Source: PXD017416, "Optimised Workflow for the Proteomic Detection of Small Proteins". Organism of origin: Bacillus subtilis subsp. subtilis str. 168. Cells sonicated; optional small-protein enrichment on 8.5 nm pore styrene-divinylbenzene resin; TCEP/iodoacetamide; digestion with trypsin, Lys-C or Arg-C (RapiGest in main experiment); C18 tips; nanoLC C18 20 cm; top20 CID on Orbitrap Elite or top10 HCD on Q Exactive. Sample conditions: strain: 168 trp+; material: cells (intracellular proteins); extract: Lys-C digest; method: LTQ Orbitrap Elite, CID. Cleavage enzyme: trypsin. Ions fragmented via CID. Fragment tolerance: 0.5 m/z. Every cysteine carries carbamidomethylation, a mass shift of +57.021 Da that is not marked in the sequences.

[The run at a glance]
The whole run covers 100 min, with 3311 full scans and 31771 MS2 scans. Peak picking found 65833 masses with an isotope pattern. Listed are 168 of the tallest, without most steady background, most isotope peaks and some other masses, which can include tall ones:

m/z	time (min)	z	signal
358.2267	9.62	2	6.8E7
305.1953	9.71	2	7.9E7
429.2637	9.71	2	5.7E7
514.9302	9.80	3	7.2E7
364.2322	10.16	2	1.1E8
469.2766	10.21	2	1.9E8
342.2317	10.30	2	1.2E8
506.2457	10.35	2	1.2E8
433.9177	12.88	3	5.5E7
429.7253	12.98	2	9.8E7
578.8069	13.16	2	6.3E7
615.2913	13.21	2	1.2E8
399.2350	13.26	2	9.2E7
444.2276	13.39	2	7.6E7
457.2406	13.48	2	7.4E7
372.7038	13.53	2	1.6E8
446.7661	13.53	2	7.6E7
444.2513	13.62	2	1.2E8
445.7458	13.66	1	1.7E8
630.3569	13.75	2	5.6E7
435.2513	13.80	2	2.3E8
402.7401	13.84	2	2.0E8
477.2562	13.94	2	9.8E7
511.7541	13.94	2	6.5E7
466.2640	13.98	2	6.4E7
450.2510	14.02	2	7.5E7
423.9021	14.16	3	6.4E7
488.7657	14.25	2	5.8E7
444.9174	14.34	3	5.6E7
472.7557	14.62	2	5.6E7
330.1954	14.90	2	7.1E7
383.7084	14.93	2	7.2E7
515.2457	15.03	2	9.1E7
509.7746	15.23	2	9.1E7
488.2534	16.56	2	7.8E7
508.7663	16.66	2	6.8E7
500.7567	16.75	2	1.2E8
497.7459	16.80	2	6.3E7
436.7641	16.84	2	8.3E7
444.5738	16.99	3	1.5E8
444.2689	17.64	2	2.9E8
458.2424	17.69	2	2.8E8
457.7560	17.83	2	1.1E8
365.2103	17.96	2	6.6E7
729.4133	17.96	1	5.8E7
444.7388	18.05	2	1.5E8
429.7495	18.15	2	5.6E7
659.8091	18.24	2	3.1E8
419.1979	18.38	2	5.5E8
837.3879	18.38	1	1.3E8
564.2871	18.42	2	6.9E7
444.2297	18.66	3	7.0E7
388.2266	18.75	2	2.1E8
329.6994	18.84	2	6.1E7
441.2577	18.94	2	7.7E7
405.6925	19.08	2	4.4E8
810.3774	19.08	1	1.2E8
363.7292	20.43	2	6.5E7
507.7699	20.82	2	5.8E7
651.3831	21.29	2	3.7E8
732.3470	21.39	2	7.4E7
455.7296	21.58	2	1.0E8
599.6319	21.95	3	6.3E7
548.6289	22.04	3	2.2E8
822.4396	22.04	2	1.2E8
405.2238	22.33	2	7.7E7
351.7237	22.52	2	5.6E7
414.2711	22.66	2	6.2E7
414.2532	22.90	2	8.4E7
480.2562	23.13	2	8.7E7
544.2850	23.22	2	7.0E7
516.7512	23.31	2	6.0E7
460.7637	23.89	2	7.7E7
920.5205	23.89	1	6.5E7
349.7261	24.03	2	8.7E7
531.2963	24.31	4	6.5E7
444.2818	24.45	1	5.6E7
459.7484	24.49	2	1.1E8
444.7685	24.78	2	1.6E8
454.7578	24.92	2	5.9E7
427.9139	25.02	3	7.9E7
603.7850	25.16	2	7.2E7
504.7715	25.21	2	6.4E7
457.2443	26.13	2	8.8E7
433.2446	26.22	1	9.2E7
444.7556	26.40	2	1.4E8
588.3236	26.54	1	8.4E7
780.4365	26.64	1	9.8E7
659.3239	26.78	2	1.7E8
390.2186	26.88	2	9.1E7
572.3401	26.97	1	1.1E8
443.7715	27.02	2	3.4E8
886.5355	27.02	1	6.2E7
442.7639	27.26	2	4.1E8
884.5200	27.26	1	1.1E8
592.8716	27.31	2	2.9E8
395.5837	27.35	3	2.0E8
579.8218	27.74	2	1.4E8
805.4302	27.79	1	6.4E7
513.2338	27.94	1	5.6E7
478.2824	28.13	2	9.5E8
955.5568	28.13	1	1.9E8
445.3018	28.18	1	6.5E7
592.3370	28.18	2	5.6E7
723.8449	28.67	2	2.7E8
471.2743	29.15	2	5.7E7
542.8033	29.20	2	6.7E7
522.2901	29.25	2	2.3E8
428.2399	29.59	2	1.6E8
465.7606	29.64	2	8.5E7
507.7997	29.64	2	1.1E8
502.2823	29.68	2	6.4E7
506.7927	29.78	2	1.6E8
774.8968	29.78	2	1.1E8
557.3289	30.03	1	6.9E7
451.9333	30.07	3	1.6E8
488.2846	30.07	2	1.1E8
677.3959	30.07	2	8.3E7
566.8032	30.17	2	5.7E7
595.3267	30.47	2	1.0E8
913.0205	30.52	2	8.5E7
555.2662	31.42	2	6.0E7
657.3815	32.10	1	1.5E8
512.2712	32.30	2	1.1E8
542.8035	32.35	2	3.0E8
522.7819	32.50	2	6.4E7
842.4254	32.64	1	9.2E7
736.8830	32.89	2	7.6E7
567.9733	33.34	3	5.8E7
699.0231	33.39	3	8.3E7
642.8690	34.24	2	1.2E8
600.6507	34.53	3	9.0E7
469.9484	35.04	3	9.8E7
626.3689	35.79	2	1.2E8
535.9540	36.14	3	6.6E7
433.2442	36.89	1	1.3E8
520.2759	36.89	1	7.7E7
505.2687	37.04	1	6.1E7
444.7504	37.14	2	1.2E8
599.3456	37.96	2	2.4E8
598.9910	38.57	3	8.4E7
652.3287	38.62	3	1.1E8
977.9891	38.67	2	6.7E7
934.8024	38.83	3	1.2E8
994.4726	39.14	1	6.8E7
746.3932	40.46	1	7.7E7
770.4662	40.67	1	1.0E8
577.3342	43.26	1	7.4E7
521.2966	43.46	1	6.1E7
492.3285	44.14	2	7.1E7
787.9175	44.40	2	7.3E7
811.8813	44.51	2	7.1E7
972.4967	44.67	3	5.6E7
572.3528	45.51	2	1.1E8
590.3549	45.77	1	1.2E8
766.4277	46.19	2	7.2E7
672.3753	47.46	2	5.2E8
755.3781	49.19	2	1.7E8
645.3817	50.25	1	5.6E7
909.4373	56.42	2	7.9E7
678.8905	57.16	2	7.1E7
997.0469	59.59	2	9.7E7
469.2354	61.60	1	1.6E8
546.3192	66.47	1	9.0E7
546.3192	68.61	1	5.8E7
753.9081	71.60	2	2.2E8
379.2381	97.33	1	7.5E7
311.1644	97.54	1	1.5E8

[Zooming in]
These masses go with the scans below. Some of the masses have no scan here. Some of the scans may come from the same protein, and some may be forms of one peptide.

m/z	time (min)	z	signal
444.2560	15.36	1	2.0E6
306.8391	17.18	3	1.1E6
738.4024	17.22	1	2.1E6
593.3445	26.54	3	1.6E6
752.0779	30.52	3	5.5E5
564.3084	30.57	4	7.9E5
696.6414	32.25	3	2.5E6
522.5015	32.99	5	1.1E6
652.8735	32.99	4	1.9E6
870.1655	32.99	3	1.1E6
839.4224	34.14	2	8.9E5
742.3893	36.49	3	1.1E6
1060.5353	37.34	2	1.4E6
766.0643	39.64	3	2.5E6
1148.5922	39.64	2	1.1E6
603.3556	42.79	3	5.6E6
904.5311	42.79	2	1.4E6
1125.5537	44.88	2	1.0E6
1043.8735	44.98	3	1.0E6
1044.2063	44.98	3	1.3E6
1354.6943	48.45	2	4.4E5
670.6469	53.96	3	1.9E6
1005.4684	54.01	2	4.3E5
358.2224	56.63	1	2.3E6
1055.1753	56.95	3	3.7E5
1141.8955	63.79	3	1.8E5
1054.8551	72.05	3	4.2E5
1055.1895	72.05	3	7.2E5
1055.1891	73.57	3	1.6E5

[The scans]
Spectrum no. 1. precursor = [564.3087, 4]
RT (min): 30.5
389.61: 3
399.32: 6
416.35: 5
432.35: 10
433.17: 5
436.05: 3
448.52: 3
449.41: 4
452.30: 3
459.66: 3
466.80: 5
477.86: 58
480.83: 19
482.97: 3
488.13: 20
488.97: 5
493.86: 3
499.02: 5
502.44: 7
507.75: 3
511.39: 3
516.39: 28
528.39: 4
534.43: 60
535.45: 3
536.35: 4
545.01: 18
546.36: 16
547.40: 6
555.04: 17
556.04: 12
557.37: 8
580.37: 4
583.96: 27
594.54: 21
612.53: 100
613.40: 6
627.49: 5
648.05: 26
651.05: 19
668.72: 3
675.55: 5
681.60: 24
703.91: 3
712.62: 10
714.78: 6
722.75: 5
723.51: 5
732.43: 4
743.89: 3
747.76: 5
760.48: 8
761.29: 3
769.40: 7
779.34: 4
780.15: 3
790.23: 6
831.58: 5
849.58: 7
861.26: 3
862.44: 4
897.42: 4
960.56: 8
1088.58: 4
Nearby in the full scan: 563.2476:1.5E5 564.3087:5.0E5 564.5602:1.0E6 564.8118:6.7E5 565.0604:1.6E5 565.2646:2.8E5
Possible peptides: {"LVEHPAIAEAGVIGKPDPVRGE": 0.99}
From: Acetyl-coenzyme A synthetase (acsA, P39062)
Annotation: y13+++ (432.35); y9++ (477.86); b9++ (480.83); b10++ (516.39); y10++ (534.43); b11++ (545.01); y5 (557.37); y11++ (583.96); b12++ (594.54); y12++ (612.53); y13++ (648.05); b13++ (651.05); y20+++ (681.60); y14++ (712.62); b7 (760.48); b7 M+1 (761.29); y7 (769.40); y8 (897.42); b9 (960.56); b11 (1088.58)

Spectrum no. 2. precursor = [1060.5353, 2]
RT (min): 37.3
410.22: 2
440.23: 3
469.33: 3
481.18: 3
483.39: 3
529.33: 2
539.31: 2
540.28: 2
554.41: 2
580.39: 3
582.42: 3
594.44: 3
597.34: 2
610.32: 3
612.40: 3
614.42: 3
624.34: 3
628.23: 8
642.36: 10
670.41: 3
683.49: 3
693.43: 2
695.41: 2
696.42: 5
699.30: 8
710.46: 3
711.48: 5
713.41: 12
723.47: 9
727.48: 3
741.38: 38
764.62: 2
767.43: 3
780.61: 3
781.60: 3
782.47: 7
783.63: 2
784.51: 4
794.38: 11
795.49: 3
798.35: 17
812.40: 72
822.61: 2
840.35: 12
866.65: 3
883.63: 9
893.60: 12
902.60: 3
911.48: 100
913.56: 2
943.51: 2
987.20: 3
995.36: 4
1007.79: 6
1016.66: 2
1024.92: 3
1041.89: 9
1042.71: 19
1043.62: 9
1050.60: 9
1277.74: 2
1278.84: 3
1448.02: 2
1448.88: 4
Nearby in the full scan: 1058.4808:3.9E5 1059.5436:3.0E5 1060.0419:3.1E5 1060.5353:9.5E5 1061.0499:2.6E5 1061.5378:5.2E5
Possible peptides: {"VLKAWELNLPAGDLSTM(+15.99)ED as its M+2 isotope": 0.25, "MIQRLTAEVENAKCQNSK": 0.10, "other": 0.65}
From: Acetyl-coenzyme A synthetase (acsA, P39062), if the peptide is right
Annotation, assuming the first: y3 (410.22); y6-H2O (693.43); b6-NH3 (710.46); y6 (711.48); b6 (727.48); b7-H2O (822.61); b7 (840.35); y8 (883.63); y12 (1278.84)

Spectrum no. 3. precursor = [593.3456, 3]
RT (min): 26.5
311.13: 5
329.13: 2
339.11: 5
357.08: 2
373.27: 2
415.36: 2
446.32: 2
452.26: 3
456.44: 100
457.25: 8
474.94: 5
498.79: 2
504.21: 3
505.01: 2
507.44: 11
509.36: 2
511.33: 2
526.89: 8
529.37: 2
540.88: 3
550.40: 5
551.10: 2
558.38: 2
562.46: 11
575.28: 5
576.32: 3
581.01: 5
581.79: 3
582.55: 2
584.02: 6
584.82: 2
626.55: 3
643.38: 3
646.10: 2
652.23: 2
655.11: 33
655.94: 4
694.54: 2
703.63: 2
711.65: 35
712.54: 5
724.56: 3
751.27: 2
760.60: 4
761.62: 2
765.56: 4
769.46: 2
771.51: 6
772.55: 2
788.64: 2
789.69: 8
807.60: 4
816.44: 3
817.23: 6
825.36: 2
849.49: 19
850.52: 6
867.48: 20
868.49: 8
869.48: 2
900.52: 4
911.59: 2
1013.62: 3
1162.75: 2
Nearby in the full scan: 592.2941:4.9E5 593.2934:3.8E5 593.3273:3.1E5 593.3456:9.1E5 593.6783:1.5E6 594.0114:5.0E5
Possible peptides: {"EAGVIGKPDPVRGEIIK": 0.99}
From: Acetyl-coenzyme A synthetase (acsA, P39062)
Annotation: y8++ (456.44); y14+++ or b15+++ (507.44); y10++ (562.46); b7 or y12++ (655.11); y13++ (711.65); y15++ (789.69); b9 (867.48); b9 M+1 (868.49)

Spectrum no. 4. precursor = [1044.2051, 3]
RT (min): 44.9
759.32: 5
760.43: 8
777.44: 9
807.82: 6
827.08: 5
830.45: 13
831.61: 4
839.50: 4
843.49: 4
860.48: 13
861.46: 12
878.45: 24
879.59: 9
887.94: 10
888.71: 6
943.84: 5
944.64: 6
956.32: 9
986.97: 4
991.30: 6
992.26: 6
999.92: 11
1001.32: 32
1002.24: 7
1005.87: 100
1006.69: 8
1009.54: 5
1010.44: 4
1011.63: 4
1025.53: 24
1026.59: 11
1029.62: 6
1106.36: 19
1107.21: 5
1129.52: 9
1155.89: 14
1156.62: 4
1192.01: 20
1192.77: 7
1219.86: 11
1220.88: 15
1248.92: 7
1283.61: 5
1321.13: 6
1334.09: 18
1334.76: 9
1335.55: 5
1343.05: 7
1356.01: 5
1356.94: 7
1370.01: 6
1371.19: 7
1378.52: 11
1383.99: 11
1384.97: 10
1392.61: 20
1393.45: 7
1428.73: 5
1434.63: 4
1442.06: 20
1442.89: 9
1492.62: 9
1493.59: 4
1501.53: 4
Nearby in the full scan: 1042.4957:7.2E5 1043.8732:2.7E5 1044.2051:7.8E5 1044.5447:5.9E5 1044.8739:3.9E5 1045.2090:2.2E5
Possible peptides: {"N(+0.98)GGASSSADVSREGVQRDILPIVEGSTVVTK as its M+1 isotope": 0.35, "N(+0.98)GGASSSADVSREGVQ(+0.98)RDILPIVEGSTVVTK": 0.30, "NGGASSSADVSREGVQ(+0.98)RDILPIVEGSTVVTK as its M+1 isotope": 0.10, "other": 0.25}
From: ATP-dependent protease ATPase subunit ClpY (clpY, P39778), if the peptide is right
Annotation, assuming the first: b17++ or b10-NH3 (830.45); y16++ (878.45); b18++ (887.94); b19++ (944.64); y18++ (956.32); b20++ (1001.32); y30+++ (1005.87); b22++ (1106.36); y11 (1129.52); b23++ (1155.89); y22++ (1192.01); y13 (1356.01); b28++ (1392.61); b29++ or y28-H2O++ (1442.06); b30++ (1492.62)

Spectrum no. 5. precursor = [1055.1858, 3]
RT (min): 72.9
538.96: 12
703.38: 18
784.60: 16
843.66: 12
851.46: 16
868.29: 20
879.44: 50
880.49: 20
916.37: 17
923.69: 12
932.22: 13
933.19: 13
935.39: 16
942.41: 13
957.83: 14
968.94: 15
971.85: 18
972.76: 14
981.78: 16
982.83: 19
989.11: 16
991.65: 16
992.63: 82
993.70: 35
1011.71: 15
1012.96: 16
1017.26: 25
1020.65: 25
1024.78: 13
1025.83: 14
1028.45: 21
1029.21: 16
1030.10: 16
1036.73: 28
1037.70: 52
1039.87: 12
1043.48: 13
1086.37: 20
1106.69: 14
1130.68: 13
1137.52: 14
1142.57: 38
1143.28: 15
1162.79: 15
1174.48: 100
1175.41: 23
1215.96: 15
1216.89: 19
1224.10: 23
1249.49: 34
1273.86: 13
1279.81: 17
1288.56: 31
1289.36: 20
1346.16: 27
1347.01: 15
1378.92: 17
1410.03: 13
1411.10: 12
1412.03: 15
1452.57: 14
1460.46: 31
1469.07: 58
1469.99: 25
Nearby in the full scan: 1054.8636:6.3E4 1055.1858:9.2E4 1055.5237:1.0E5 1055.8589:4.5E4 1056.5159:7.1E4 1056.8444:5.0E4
Possible peptides: {"LIDMDEVGQEAVQ(+0.98)RAEESGIIFIDEIDK": 0.50, "LIDMDEVGQ(+0.98)EAVQRAEESGIIFIDEIDK": 0.25, "LIDMDEVGQEAVQRAEESGIIFIDEIDK as its M+1 isotope": 0.05, "other": 0.20}
From: ATP-dependent protease ATPase subunit ClpY (clpY, P39778)
Annotation, assuming the first: b14-H2O++ (784.60); y15++ (868.29); y7 (879.44); y7 M+1 (880.49); b17++ (957.83); y8 (992.63); y8 M+1 (993.70); b19++ (1030.10); b20++ (1086.37); b10 (1130.68); b21++ (1143.28); y10 (1162.79); y21++ (1174.48); b22++ (1216.89); y22++ (1224.10); y11 (1249.49); y23++ (1288.56); y24++ (1346.16); y25++ (1412.03); y26++ (1469.07)

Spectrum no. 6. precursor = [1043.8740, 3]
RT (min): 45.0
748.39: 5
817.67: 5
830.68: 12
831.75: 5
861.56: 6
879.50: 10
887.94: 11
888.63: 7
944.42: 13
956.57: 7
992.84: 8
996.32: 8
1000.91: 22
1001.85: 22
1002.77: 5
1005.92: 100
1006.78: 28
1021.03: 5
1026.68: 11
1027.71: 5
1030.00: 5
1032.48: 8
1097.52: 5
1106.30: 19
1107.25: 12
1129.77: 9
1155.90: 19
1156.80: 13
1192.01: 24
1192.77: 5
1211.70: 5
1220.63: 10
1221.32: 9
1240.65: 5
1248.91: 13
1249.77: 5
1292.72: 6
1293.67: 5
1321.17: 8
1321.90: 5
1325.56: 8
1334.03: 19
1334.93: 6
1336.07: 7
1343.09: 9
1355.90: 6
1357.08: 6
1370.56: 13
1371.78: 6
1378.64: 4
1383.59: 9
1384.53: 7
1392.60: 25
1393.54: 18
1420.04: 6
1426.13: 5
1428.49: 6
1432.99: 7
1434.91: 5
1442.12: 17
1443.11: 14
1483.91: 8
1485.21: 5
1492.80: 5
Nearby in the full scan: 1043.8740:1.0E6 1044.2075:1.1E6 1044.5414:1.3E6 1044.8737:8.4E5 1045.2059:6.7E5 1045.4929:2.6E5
Possible peptides: {"N(+0.98)GGASSSADVSREGVQRDILPIVEGSTVVTK": 0.75, "NGGASSSADVSREGVQ(+0.98)RDILPIVEGSTVVTK": 0.15}
From: ATP-dependent protease ATPase subunit ClpY (clpY, P39778)
Annotation, assuming the first: b9 (748.39); b17++ (830.68); b18++ (887.94); b19++ (944.42); b20++ (1000.91); y30+++ (1005.92); y10 (1032.48); b22++ (1106.30); y11 (1129.77); b23++ (1155.90); y22++ (1192.01); b25++ (1248.91); b27++ (1343.09); y13 (1355.90); y13 M+1 (1357.08); b28++ (1392.60)

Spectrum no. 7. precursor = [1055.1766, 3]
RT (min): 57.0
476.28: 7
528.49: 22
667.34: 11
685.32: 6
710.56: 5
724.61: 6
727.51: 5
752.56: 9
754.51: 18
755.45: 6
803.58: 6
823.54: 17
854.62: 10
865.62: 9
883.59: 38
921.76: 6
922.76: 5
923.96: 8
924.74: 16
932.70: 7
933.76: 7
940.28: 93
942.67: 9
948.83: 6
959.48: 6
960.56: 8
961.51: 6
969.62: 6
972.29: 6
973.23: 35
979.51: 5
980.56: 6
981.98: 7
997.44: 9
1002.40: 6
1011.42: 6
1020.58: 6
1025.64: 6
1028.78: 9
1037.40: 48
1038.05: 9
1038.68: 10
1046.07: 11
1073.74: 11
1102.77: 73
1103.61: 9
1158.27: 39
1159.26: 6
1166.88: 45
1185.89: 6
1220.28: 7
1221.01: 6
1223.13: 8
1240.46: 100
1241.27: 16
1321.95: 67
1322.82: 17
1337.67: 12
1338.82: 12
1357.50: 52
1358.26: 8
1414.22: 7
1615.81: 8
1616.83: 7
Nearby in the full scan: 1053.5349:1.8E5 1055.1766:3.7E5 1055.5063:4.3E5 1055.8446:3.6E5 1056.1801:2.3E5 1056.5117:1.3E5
Possible peptides: {"SSYIAYFQLPDIPEASLRENDYDTLDK": 0.90}
From: AB hydrolase superfamily protein YfhM (yfhM, O31581)
Annotation: y4 (476.28); b6-H2O (667.34); b6 (685.32); y6 (754.51); y6 M+1 (755.45); y15++ (883.59); y16++ (940.28); b8 (960.56); b8 M+1 (961.51); y17++ or y25+++ (997.44); y18++ (1046.07); b9 (1073.74); y19++ (1102.77); y20++ (1166.88); y21++ (1240.46); y22++ (1321.95); y23++ (1357.50)

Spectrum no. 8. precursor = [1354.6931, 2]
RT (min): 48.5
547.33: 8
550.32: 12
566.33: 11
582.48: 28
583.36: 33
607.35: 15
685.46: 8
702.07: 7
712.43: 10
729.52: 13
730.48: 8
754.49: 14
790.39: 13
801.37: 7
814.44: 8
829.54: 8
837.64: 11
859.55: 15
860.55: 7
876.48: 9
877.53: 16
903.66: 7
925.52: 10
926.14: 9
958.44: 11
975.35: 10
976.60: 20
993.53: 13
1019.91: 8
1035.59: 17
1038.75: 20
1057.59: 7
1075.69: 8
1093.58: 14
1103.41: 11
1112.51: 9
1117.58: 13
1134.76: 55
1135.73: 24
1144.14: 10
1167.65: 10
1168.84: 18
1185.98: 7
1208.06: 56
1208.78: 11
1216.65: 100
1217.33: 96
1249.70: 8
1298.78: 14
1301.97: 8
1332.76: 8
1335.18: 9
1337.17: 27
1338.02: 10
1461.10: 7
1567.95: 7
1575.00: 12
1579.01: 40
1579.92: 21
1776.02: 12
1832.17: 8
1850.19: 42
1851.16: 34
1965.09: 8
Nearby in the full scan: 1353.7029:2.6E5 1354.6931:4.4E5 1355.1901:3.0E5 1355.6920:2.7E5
Possible peptides: {"YIPLQEDGTISLEDVRETVTSNTK": 0.90}
From: Cysteine desulfurase SufS (sufS, O32164)
Annotation: y5 (550.32); y14++ (790.39); b7 (859.55); b7 M+1 (860.55); y17++ (925.52); y9 (1035.59); y19-H2O++ (1038.75); b10-H2O (1112.51); y10-NH3 (1117.58); y10 (1134.76); y10 M+1 (1135.73); y22-H2O++ (1208.06); y22++ (1216.65); y11 (1249.70); b14 (1575.00); y14 (1579.01); y14 M+1 (1579.92); y16-NH3 (1776.02); y17-H2O (1832.17); y17 (1850.19); y17 M+1 (1851.16); y18 (1965.09)

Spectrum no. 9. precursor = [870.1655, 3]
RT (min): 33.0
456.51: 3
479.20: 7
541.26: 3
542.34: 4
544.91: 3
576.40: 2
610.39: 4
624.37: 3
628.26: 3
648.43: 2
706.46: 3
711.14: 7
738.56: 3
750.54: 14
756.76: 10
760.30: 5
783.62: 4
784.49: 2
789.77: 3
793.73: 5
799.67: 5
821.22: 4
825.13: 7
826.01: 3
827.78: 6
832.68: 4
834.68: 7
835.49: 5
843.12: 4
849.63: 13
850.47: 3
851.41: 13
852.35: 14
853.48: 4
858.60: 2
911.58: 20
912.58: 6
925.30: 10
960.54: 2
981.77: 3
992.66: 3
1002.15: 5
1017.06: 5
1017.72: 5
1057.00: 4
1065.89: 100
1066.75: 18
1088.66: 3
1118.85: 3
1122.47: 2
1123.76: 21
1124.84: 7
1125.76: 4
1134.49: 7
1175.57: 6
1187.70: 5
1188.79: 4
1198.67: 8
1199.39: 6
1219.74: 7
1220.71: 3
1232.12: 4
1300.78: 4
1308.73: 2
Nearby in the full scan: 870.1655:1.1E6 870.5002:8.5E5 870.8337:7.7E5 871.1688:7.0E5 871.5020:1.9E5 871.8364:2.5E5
Relative to scan 1, the neutral mass is about 354.27 Da heavier. Shared peaks include that scan's b7, b9 and b11. Shifted by that mass, divided by the ion's charge: that scan's y5 to 911.58 (y8 here), y7 to 1123.76 (y10 here), y13++ to 825.13 (y16++ here).
Possible peptides: {"LVEHPAIAEAGVIGKPDPVRGEIIK": 0.99}
From: Acetyl-coenzyme A synthetase (acsA, P39062)
Annotation: b4 (479.20); b5 (576.40); y22-H2O+++ (750.54); y22+++ (756.76); b7 (760.30); y16++ (825.13); b17++ (849.63); y8 (911.58); y8 M+1 (912.58); y18++ (925.30); b9 (960.54); y19++ (981.77); y21++ (1065.89); b11 (1088.66); y10 (1123.76); y10 M+1 (1124.84); b12 (1187.70); b12 M+1 (1188.79); y23++ (1198.67); b13 (1300.78); y12 (1308.73)

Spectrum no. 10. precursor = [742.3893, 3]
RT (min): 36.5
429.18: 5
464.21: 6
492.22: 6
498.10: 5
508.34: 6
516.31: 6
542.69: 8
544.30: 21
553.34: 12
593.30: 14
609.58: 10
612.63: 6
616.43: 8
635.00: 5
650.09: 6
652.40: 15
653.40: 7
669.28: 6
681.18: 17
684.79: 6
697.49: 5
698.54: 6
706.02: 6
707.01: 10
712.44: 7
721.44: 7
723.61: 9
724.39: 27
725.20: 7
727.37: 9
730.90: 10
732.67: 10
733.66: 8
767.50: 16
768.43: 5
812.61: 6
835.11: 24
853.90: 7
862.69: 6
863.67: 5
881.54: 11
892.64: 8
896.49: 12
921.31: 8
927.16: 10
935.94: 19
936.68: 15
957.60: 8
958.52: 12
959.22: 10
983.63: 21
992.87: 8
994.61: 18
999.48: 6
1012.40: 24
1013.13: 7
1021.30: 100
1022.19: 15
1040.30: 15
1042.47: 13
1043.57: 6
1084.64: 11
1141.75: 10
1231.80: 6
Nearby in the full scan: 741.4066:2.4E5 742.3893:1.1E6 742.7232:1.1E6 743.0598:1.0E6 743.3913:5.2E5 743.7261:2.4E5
Possible peptides: {"AIGLSDRPALFTSEDVSRYK": 0.99}
From: AB hydrolase superfamily protein YfhM (yfhM, O31581)
Annotation: y4 (553.34); y10++ (616.43); y5 (652.40); y5 M+1 (653.40); y18+++ (681.18); y6 (767.50); y6 M+1 (768.43); y14++ (835.11); b9 (881.54); y15++ (892.64); y7 (896.49); y16-H2O++ (927.16); y16++ (935.94); b18++ (958.52); y8 (983.63); y17++ (992.87); b10 (994.61); y18++ (1021.30); b19++ (1040.30); y9 (1084.64); b11 (1141.75); y10 (1231.80)

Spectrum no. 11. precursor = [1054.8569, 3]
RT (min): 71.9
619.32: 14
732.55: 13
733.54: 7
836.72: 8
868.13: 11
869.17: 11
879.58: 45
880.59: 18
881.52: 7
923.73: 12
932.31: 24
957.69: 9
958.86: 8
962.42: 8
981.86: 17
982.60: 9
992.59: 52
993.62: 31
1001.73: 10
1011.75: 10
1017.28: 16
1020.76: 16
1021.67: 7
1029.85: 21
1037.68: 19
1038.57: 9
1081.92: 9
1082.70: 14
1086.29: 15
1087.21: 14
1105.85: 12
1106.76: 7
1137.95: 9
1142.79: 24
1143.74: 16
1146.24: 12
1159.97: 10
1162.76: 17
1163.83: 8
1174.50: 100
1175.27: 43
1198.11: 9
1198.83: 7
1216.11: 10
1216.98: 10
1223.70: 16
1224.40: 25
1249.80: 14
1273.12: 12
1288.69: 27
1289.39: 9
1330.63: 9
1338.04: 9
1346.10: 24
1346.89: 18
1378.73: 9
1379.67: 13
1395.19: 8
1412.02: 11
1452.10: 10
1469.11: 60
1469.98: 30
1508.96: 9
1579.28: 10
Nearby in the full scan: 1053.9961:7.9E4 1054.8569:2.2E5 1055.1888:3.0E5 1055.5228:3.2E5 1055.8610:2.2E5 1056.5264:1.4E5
Possible peptides: {"LIDMDEVGQEAVQRAEESGIIFIDEIDK": 0.99}
From: ATP-dependent protease ATPase subunit ClpY (clpY, P39778)
Annotation: y5 (619.32); y6 (732.55); y6 M+1 (733.54); y15++ (868.13); y7 (879.58); y7 M+1 (880.59); y16++ (932.31); b17++ (957.69); y17++ (981.86); y8 (992.59); y8 M+1 (993.62); y18++ (1017.28); b19-H2O++ (1020.76); b19++ (1029.85); y19++ (1081.92); b20++ (1086.29); y9 (1105.85); y9 M+1 (1106.76); b21++ (1142.79); y10 (1162.76); y10 M+1 (1163.83); y21++ (1174.50); b22++ (1216.11); y22++ (1223.70); y11 (1249.80); b23++ (1273.12); b24++ (1330.63); y24++ (1346.10); y12 (1378.73); y26++ (1469.11); b27++ (1508.96)

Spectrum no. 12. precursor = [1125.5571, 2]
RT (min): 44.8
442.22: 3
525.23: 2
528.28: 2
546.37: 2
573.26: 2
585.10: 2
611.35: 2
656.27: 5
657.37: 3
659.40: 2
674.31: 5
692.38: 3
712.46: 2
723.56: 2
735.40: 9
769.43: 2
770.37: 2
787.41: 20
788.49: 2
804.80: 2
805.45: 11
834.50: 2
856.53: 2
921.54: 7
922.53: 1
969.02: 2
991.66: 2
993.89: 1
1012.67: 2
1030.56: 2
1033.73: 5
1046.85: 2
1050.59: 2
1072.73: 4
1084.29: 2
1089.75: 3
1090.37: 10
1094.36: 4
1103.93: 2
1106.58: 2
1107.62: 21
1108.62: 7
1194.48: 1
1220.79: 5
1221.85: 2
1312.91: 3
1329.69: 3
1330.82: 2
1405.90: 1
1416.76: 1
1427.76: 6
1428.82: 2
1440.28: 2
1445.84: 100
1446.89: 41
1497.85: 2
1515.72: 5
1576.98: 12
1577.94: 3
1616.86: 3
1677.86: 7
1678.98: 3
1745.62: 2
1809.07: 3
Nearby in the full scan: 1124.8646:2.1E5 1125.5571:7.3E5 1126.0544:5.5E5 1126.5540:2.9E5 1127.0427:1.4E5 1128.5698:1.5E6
Possible peptides: {"AIEQMTMPQLGESVTEGTISK": 0.99}
From: Lipoamide acyltransferase component of branched-chain alpha-keto acid dehydrogenase complex (bfmBB, P37942)
Annotation: b4 (442.22); b5 (573.26); b6-H2O (656.27); b6 (674.31); y14++ (723.56); y7 (735.40); b7-H2O (787.41); b7 (805.45); y8 (834.50); y9 (921.54); y9 M+1 (922.53); y18++ (969.02); b9 (1030.56); y11-H2O (1089.75); y20++ (1090.37); y11 (1107.62); y11 M+1 (1108.62); y12 (1220.79); y12 M+1 (1221.85); b12 (1329.69); y14-H2O (1427.76); y14 (1445.84); y14 M+1 (1446.89); b14 (1515.72); y15 (1576.98); y15 M+1 (1577.94); b15 (1616.86); y16 (1677.86); y16 M+1 (1678.98); y17 (1809.07)

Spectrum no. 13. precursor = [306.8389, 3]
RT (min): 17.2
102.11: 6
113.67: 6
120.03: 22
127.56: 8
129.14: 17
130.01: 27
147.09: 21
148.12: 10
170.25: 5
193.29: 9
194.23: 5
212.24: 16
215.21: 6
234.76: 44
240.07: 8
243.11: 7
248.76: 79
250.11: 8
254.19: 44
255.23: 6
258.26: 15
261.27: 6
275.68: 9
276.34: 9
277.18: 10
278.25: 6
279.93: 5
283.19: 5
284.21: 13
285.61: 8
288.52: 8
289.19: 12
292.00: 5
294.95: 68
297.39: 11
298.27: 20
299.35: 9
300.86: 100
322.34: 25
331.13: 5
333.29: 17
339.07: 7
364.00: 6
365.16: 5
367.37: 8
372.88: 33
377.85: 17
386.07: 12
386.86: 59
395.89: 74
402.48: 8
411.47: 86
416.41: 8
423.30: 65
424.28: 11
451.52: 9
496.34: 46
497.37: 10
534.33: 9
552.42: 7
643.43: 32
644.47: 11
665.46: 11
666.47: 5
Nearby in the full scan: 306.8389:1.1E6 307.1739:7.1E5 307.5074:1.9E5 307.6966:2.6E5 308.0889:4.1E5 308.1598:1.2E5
Possible peptides: {"PREIEFK": 0.75, "PREIFEK": 0.10, "other": 0.15}
From: Acetyl-coenzyme A synthetase (acsA, P39062), if the peptide is right
Annotation, assuming the first: Imm-F (120.03); y1-H2O (129.14); y1 (147.09); y3++ (212.24); b4++ (248.76); b2 (254.19); y2-NH3 (277.18); parent-H2O+++ (300.86); y5++ (333.29); b6-H2O++ (377.85); b6++ (386.86); y6++ (411.47); y3 (423.30); y3 M+1 (424.28); b4 (496.34); b4 M+1 (497.37); y5 (665.46); y5 M+1 (666.47)

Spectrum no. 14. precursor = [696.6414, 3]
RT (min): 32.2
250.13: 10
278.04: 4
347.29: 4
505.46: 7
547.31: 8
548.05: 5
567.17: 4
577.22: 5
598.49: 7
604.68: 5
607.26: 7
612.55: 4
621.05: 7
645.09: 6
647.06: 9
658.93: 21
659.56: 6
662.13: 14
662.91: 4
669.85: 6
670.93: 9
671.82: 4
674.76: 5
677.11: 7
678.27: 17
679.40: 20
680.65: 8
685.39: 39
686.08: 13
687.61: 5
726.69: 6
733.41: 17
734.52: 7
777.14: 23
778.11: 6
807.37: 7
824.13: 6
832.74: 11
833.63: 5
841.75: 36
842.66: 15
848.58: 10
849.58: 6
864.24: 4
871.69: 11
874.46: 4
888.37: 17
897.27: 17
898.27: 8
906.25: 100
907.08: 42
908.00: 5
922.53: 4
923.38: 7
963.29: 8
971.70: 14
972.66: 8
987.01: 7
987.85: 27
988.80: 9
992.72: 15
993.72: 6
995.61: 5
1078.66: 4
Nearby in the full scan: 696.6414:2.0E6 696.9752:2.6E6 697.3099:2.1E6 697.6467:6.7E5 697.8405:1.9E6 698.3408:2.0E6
Possible peptides: {"NYEETYRHFDWAEAEK": 0.99}
From: Acetyl-coenzyme A synthetase (acsA, P39062)
Annotation: a2 (250.13); b2 (278.04); y3 (347.29); y10++ (645.09); y15+++ (658.93); b10++ (678.27); y6 (733.41); y6 M+1 (734.52); y12++ (777.14); y13++ (841.75); y7 (848.58); y7 M+1 (849.58); b13++ (871.69); y14++ (906.25); b15++ (971.70); y15++ (987.85); y8 (995.61)

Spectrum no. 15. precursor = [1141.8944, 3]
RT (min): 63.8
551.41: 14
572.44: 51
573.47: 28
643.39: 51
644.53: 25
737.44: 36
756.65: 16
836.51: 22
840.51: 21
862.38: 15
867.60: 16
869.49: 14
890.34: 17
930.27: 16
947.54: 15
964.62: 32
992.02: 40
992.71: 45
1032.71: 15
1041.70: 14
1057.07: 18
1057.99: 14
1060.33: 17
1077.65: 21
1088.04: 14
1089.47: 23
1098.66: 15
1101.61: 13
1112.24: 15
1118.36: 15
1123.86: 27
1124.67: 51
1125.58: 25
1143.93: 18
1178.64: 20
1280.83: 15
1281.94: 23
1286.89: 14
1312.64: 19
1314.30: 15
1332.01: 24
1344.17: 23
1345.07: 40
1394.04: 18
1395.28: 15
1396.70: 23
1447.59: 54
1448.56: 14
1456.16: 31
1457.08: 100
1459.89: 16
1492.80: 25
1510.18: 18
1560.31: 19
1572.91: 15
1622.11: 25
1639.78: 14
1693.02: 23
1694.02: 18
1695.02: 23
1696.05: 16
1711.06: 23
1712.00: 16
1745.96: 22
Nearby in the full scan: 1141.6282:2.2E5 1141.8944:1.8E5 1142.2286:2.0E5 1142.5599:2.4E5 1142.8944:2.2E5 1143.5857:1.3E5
Possible peptides: {"VNAEVPSSFTGTITELVGEEGQTLQVGEMICK": 0.90}
From: Lipoamide acyltransferase component of branched-chain alpha-keto acid dehydrogenase complex (bfmBB, P37942)
Annotation: y4 (551.41); y6 (737.44); y7 (836.51); y8-NH3 (947.54); y8 (964.62); b10 (1032.71); y9 (1077.65); b11 (1089.47); b22++ (1123.86); y10 (1178.64); b26++ (1344.17); y27++ (1456.16); y13 (1492.80); b31++ (1639.78); b17 (1745.96)

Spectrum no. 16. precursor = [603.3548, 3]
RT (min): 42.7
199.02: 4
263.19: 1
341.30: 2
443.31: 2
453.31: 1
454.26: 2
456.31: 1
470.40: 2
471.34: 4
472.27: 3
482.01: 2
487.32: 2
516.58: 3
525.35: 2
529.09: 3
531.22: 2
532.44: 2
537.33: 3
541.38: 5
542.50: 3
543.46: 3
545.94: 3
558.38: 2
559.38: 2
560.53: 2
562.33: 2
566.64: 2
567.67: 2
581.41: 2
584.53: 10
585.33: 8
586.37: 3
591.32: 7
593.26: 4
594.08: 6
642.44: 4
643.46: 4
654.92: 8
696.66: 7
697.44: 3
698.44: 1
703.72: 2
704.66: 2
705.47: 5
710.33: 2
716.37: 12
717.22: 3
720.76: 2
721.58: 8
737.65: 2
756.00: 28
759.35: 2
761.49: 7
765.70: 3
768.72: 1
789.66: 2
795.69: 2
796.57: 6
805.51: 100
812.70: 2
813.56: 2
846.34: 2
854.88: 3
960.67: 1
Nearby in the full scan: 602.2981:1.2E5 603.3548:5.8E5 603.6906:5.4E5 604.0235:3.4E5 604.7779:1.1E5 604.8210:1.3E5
Possible peptides: {"VVVTTPELLERIPVDK": 0.90}
From: Acetyl-coenzyme A synthetase (acsA, P39062)
Annotation: b2 (199.02); b10++ (541.38); y11++ (654.92); y12++ (705.47); y6-NH3 (710.33); b13-NH3++ (716.37); y13++ (756.00); y14++ (805.51)

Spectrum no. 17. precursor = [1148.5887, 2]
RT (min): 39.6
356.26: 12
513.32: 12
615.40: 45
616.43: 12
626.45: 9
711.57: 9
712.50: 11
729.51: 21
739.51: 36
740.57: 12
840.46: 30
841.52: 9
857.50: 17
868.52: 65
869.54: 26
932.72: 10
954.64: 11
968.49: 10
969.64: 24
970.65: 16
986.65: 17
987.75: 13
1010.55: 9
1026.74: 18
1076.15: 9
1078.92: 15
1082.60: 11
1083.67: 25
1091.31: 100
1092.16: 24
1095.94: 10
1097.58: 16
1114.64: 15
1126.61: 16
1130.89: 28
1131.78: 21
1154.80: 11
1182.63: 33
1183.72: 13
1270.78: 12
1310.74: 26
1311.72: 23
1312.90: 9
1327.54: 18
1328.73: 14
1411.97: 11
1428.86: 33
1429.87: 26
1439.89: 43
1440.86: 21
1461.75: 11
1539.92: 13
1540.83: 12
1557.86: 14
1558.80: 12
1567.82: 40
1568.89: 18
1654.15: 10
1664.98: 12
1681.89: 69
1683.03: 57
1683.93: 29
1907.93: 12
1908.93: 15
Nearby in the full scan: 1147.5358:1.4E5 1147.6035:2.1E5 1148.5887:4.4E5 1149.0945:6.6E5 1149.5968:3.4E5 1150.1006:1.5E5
Possible peptides: {"DIQRLIETGGVQEQNPEELK": 0.99}
From: Lipoamide acyltransferase component of branched-chain alpha-keto acid dehydrogenase complex (bfmBB, P37942)
Annotation: b4 (513.32); y5 (615.40); y5 M+1 (616.43); b5 (626.45); y6 (729.51); b6 (739.51); b6 M+1 (740.57); y7-NH3 or a7 (840.46); y7 (857.50); b7 (868.52); b7 M+1 (869.54); b17++ (954.64); y8-H2O (968.49); b8 (969.64); b8 M+1 (970.65); y8 (986.65); y8 M+1 (987.75); b9 (1026.74); b10 (1083.67); y19++ (1091.31); y9-NH3 (1097.58); y9 (1114.64); b11 (1182.63); b11 M+1 (1183.72); y11 (1270.78); b12 (1310.74); b12 M+1 (1311.72); y13 (1428.86); y13 M+1 (1429.87); b13 (1439.89); b13 M+1 (1440.86); y14 (1557.86); y14 M+1 (1558.80); b14 (1567.82); b14 M+1 (1568.89); b15-NH3 (1664.98); b15 (1681.89); b15 M+1 (1683.03); b17 (1907.93); b17 M+1 (1908.93)

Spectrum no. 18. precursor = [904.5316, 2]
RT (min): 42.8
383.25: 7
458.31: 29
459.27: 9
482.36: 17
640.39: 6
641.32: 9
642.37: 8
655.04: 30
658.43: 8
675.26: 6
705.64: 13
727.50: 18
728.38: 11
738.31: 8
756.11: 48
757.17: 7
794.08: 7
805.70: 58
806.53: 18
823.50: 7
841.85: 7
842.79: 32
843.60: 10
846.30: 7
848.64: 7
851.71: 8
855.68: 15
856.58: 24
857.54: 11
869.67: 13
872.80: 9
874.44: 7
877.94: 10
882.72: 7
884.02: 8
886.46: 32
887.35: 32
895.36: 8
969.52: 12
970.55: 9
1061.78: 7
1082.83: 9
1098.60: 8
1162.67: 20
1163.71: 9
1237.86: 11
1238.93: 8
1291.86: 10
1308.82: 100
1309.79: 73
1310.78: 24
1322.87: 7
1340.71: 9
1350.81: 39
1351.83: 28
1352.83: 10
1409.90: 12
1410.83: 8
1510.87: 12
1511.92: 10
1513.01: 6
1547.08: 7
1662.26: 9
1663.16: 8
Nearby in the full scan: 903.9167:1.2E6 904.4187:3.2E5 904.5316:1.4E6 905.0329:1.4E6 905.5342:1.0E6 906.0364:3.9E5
Same neutral mass as scan 16, in a different charge state and at about the same time. Recurring here: scan 16's y11++, y12++, y13++ and y14++.
Possible peptides: {"VVVTTPELLERIPVDK": 0.99}
From: Acetyl-coenzyme A synthetase (acsA, P39062)
Annotation: y4 (458.31); y4 M+1 (459.27); b5-H2O (482.36); y11++ (655.04); y12++ (705.64); y6 (727.50); y6 M+1 (728.38); y13++ (756.11); y14++ (805.70); y7 (856.58); y7 M+1 (857.54); y8 (969.52); y8 M+1 (970.55); y9 (1082.83); b11 (1237.86); b11 M+1 (1238.93); y11-NH3 (1291.86); y11 (1308.82); y11 M+1 (1309.79); a12 (1322.87); b12 (1350.81); b12 M+1 (1351.83); y12 (1409.90); y12 M+1 (1410.83); y13 (1510.87); y13 M+1 (1511.92); b14 (1547.08)

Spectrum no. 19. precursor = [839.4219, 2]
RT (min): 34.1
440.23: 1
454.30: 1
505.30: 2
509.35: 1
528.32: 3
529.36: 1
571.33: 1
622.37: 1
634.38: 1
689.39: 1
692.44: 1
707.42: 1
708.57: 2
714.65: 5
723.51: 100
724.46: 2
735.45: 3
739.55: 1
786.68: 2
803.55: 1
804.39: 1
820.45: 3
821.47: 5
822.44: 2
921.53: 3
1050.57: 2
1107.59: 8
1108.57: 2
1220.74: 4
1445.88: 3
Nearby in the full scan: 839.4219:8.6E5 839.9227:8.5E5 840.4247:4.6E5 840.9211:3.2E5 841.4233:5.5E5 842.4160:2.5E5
Against scan 12, the neutral mass is about 572.27 Da lighter. Shared peaks include that scan's y7, y9, y11, y12, y14 and y14++.
Possible peptides: {"TMPQLGESVTEGTISK": 0.98}
From: Lipoamide acyltransferase component of branched-chain alpha-keto acid dehydrogenase complex (bfmBB, P37942)
Annotation: b4-H2O (440.23); y5 (505.30); b5 (571.33); y6 (634.38); y14-H2O++ (714.65); y14++ (723.51); y7 (735.45); y9 (921.53); y10 (1050.57); y11 (1107.59); y11 M+1 (1108.57); y12 (1220.74); y14 (1445.88)

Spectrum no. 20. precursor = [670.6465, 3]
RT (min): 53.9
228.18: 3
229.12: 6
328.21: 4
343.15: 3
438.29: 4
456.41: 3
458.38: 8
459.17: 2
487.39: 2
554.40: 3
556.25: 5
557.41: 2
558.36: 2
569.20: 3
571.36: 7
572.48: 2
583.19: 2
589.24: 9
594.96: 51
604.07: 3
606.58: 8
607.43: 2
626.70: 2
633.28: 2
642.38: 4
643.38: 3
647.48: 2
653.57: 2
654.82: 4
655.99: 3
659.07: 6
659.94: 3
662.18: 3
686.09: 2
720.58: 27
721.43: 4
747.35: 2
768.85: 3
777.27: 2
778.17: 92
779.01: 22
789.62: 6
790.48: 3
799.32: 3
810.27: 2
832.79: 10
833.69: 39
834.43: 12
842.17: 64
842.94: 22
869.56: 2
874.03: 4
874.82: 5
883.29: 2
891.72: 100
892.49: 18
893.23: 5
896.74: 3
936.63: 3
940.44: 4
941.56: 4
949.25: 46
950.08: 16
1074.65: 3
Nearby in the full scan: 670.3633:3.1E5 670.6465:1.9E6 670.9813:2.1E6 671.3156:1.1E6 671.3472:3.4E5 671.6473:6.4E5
Possible peptides: {"IDVQDLDCDFFALSSHK": 0.99}
From: Cysteine desulfurase SufS (sufS, O32164)
Annotation: b2 (229.12); b3 (328.21); b4-H2O (438.29); b4 (456.41); y4 (458.38); y15+++ (594.96); y10++ (606.58); y6 (642.38); y12++ or b12++ (720.58); y13++ (778.17); y7 (789.62); y7 M+1 (790.48); y14++ (842.17); y15++ (891.72); y8 (936.63); y16++ (949.25)

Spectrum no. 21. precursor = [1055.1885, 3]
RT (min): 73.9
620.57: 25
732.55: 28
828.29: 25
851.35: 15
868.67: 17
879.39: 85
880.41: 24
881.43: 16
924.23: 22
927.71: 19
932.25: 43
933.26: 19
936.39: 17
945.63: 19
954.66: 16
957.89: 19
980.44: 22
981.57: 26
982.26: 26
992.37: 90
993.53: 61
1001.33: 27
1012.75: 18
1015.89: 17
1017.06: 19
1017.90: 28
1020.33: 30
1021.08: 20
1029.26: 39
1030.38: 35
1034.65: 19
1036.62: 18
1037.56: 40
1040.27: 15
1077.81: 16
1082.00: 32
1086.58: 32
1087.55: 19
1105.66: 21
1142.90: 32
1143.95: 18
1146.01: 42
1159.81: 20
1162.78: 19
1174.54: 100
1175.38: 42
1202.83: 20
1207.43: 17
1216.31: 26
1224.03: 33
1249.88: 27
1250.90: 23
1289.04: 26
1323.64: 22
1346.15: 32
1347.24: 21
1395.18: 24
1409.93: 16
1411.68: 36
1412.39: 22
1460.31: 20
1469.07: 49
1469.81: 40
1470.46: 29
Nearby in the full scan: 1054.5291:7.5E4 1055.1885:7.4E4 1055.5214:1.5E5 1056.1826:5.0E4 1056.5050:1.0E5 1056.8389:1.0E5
Compared with scan 11, the neutral mass is about 0.99 Da heavier. Recurring here: scan 11's y16++, y17++, y18++, y19++, y21++, y22++, y24++ and y26++.
Possible peptides: {"LIDMDEVGQ(+0.98)EAVQRAEESGIIFIDEIDK": 0.70, "LIDMDEVGQEAVQ(+0.98)RAEESGIIFIDEIDK": 0.15, "other": 0.15}
From: ATP-dependent protease ATPase subunit ClpY (clpY, P39778)
Annotation, assuming the first: y6 (732.55); y7 (879.39); y7 M+1 (880.41); y16++ (932.25); b17++ (957.89); y17++ (981.57); y8 (992.37); y8 M+1 (993.53); y18++ (1017.06); b19-H2O++ (1021.08); y19++ (1082.00); b20++ (1086.58); y9 (1105.66); b21++ (1142.90); y20++ (1146.01); y10 (1162.78); y21++ (1174.54); y22++ (1224.03); y11 (1249.88); y11 M+1 (1250.90); y23++ (1289.04); y24++ (1346.15); b25++ (1395.18); y25++ (1411.68); y26++ (1469.07)

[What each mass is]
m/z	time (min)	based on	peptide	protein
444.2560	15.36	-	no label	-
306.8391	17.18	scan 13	PREIEFK (uncertain)	acsA, if the peptide is right
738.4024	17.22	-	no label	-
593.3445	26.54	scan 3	EAGVIGKPDPVRGEIIK	acsA
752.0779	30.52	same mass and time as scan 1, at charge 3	LVEHPAIAEAGVIGKPDPVRGE	acsA
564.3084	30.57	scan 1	LVEHPAIAEAGVIGKPDPVRGE	acsA
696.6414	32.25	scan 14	NYEETYRHFDWAEAEK	acsA
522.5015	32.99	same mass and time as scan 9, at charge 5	LVEHPAIAEAGVIGKPDPVRGEIIK	acsA
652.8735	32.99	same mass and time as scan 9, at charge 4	LVEHPAIAEAGVIGKPDPVRGEIIK	acsA
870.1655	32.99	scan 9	LVEHPAIAEAGVIGKPDPVRGEIIK	acsA
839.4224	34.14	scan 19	TMPQLGESVTEGTISK	bfmBB
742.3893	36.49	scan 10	AIGLSDRPALFTSEDVSRYK	yfhM
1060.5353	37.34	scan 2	VLKAWELNLPAGDLSTM(+15.99)ED as its M+2 isotope (only a guess)	acsA, if the peptide is right
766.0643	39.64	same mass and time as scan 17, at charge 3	DIQRLIETGGVQEQNPEELK	bfmBB
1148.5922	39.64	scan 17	DIQRLIETGGVQEQNPEELK	bfmBB
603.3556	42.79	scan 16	VVVTTPELLERIPVDK	acsA
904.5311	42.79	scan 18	VVVTTPELLERIPVDK	acsA
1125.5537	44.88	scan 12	AIEQMTMPQLGESVTEGTISK	bfmBB
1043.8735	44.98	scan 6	N(+0.98)GGASSSADVSREGVQRDILPIVEGSTVVTK (site uncertain)	clpY
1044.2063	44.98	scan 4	N(+0.98)GGASSSADVSREGVQRDILPIVEGSTVVTK as its M+1 isotope (only a guess)	clpY, if the peptide is right
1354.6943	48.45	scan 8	YIPLQEDGTISLEDVRETVTSNTK	sufS
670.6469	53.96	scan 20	IDVQDLDCDFFALSSHK	sufS
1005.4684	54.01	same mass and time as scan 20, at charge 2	IDVQDLDCDFFALSSHK	sufS
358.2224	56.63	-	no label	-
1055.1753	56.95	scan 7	SSYIAYFQLPDIPEASLRENDYDTLDK	yfhM
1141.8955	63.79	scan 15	VNAEVPSSFTGTITELVGEEGQTLQVGEMICK	bfmBB
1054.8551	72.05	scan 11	LIDMDEVGQEAVQRAEESGIIFIDEIDK	clpY
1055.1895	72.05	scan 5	LIDMDEVGQEAVQ(+0.98)RAEESGIIFIDEIDK (modification uncertain)	clpY
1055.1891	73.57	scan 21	LIDMDEVGQ(+0.98)EAVQRAEESGIIFIDEIDK (site uncertain)	clpY

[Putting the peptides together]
- Scans 1, 3, 9, 14, 16 and 18: 5 peptides of Acetyl-coenzyme A synthetase (acsA, P39062). These scans cover residues 17-32, 149-164 and 476-500 of its 572 residues. Scans 2 and 13 may belong here too.
- Scans 5, 6, 11 and 21: 2 peptides of ATP-dependent protease ATPase subunit ClpY (clpY, P39778). These scans cover residues 256-283 and 287-317 of its 467 residues. Scan 4 may belong here too.
- Scans 7 and 10: 2 peptides of AB hydrolase superfamily protein YfhM (yfhM, O31581). These scans cover residues 148-194 of its 286 residues.
- Scans 8 and 20: 2 peptides of Cysteine desulfurase SufS (sufS, O32164). These scans cover residues 141-164 and 208-224 of its 406 residues.
- Scans 12, 15, 17 and 19: 4 peptides of Lipoamide acyltransferase component of branched-chain alpha-keto acid dehydrogenase complex (bfmBB, P37942). These scans cover residues 2-22, 45-76 and 148-167 of its 424 residues.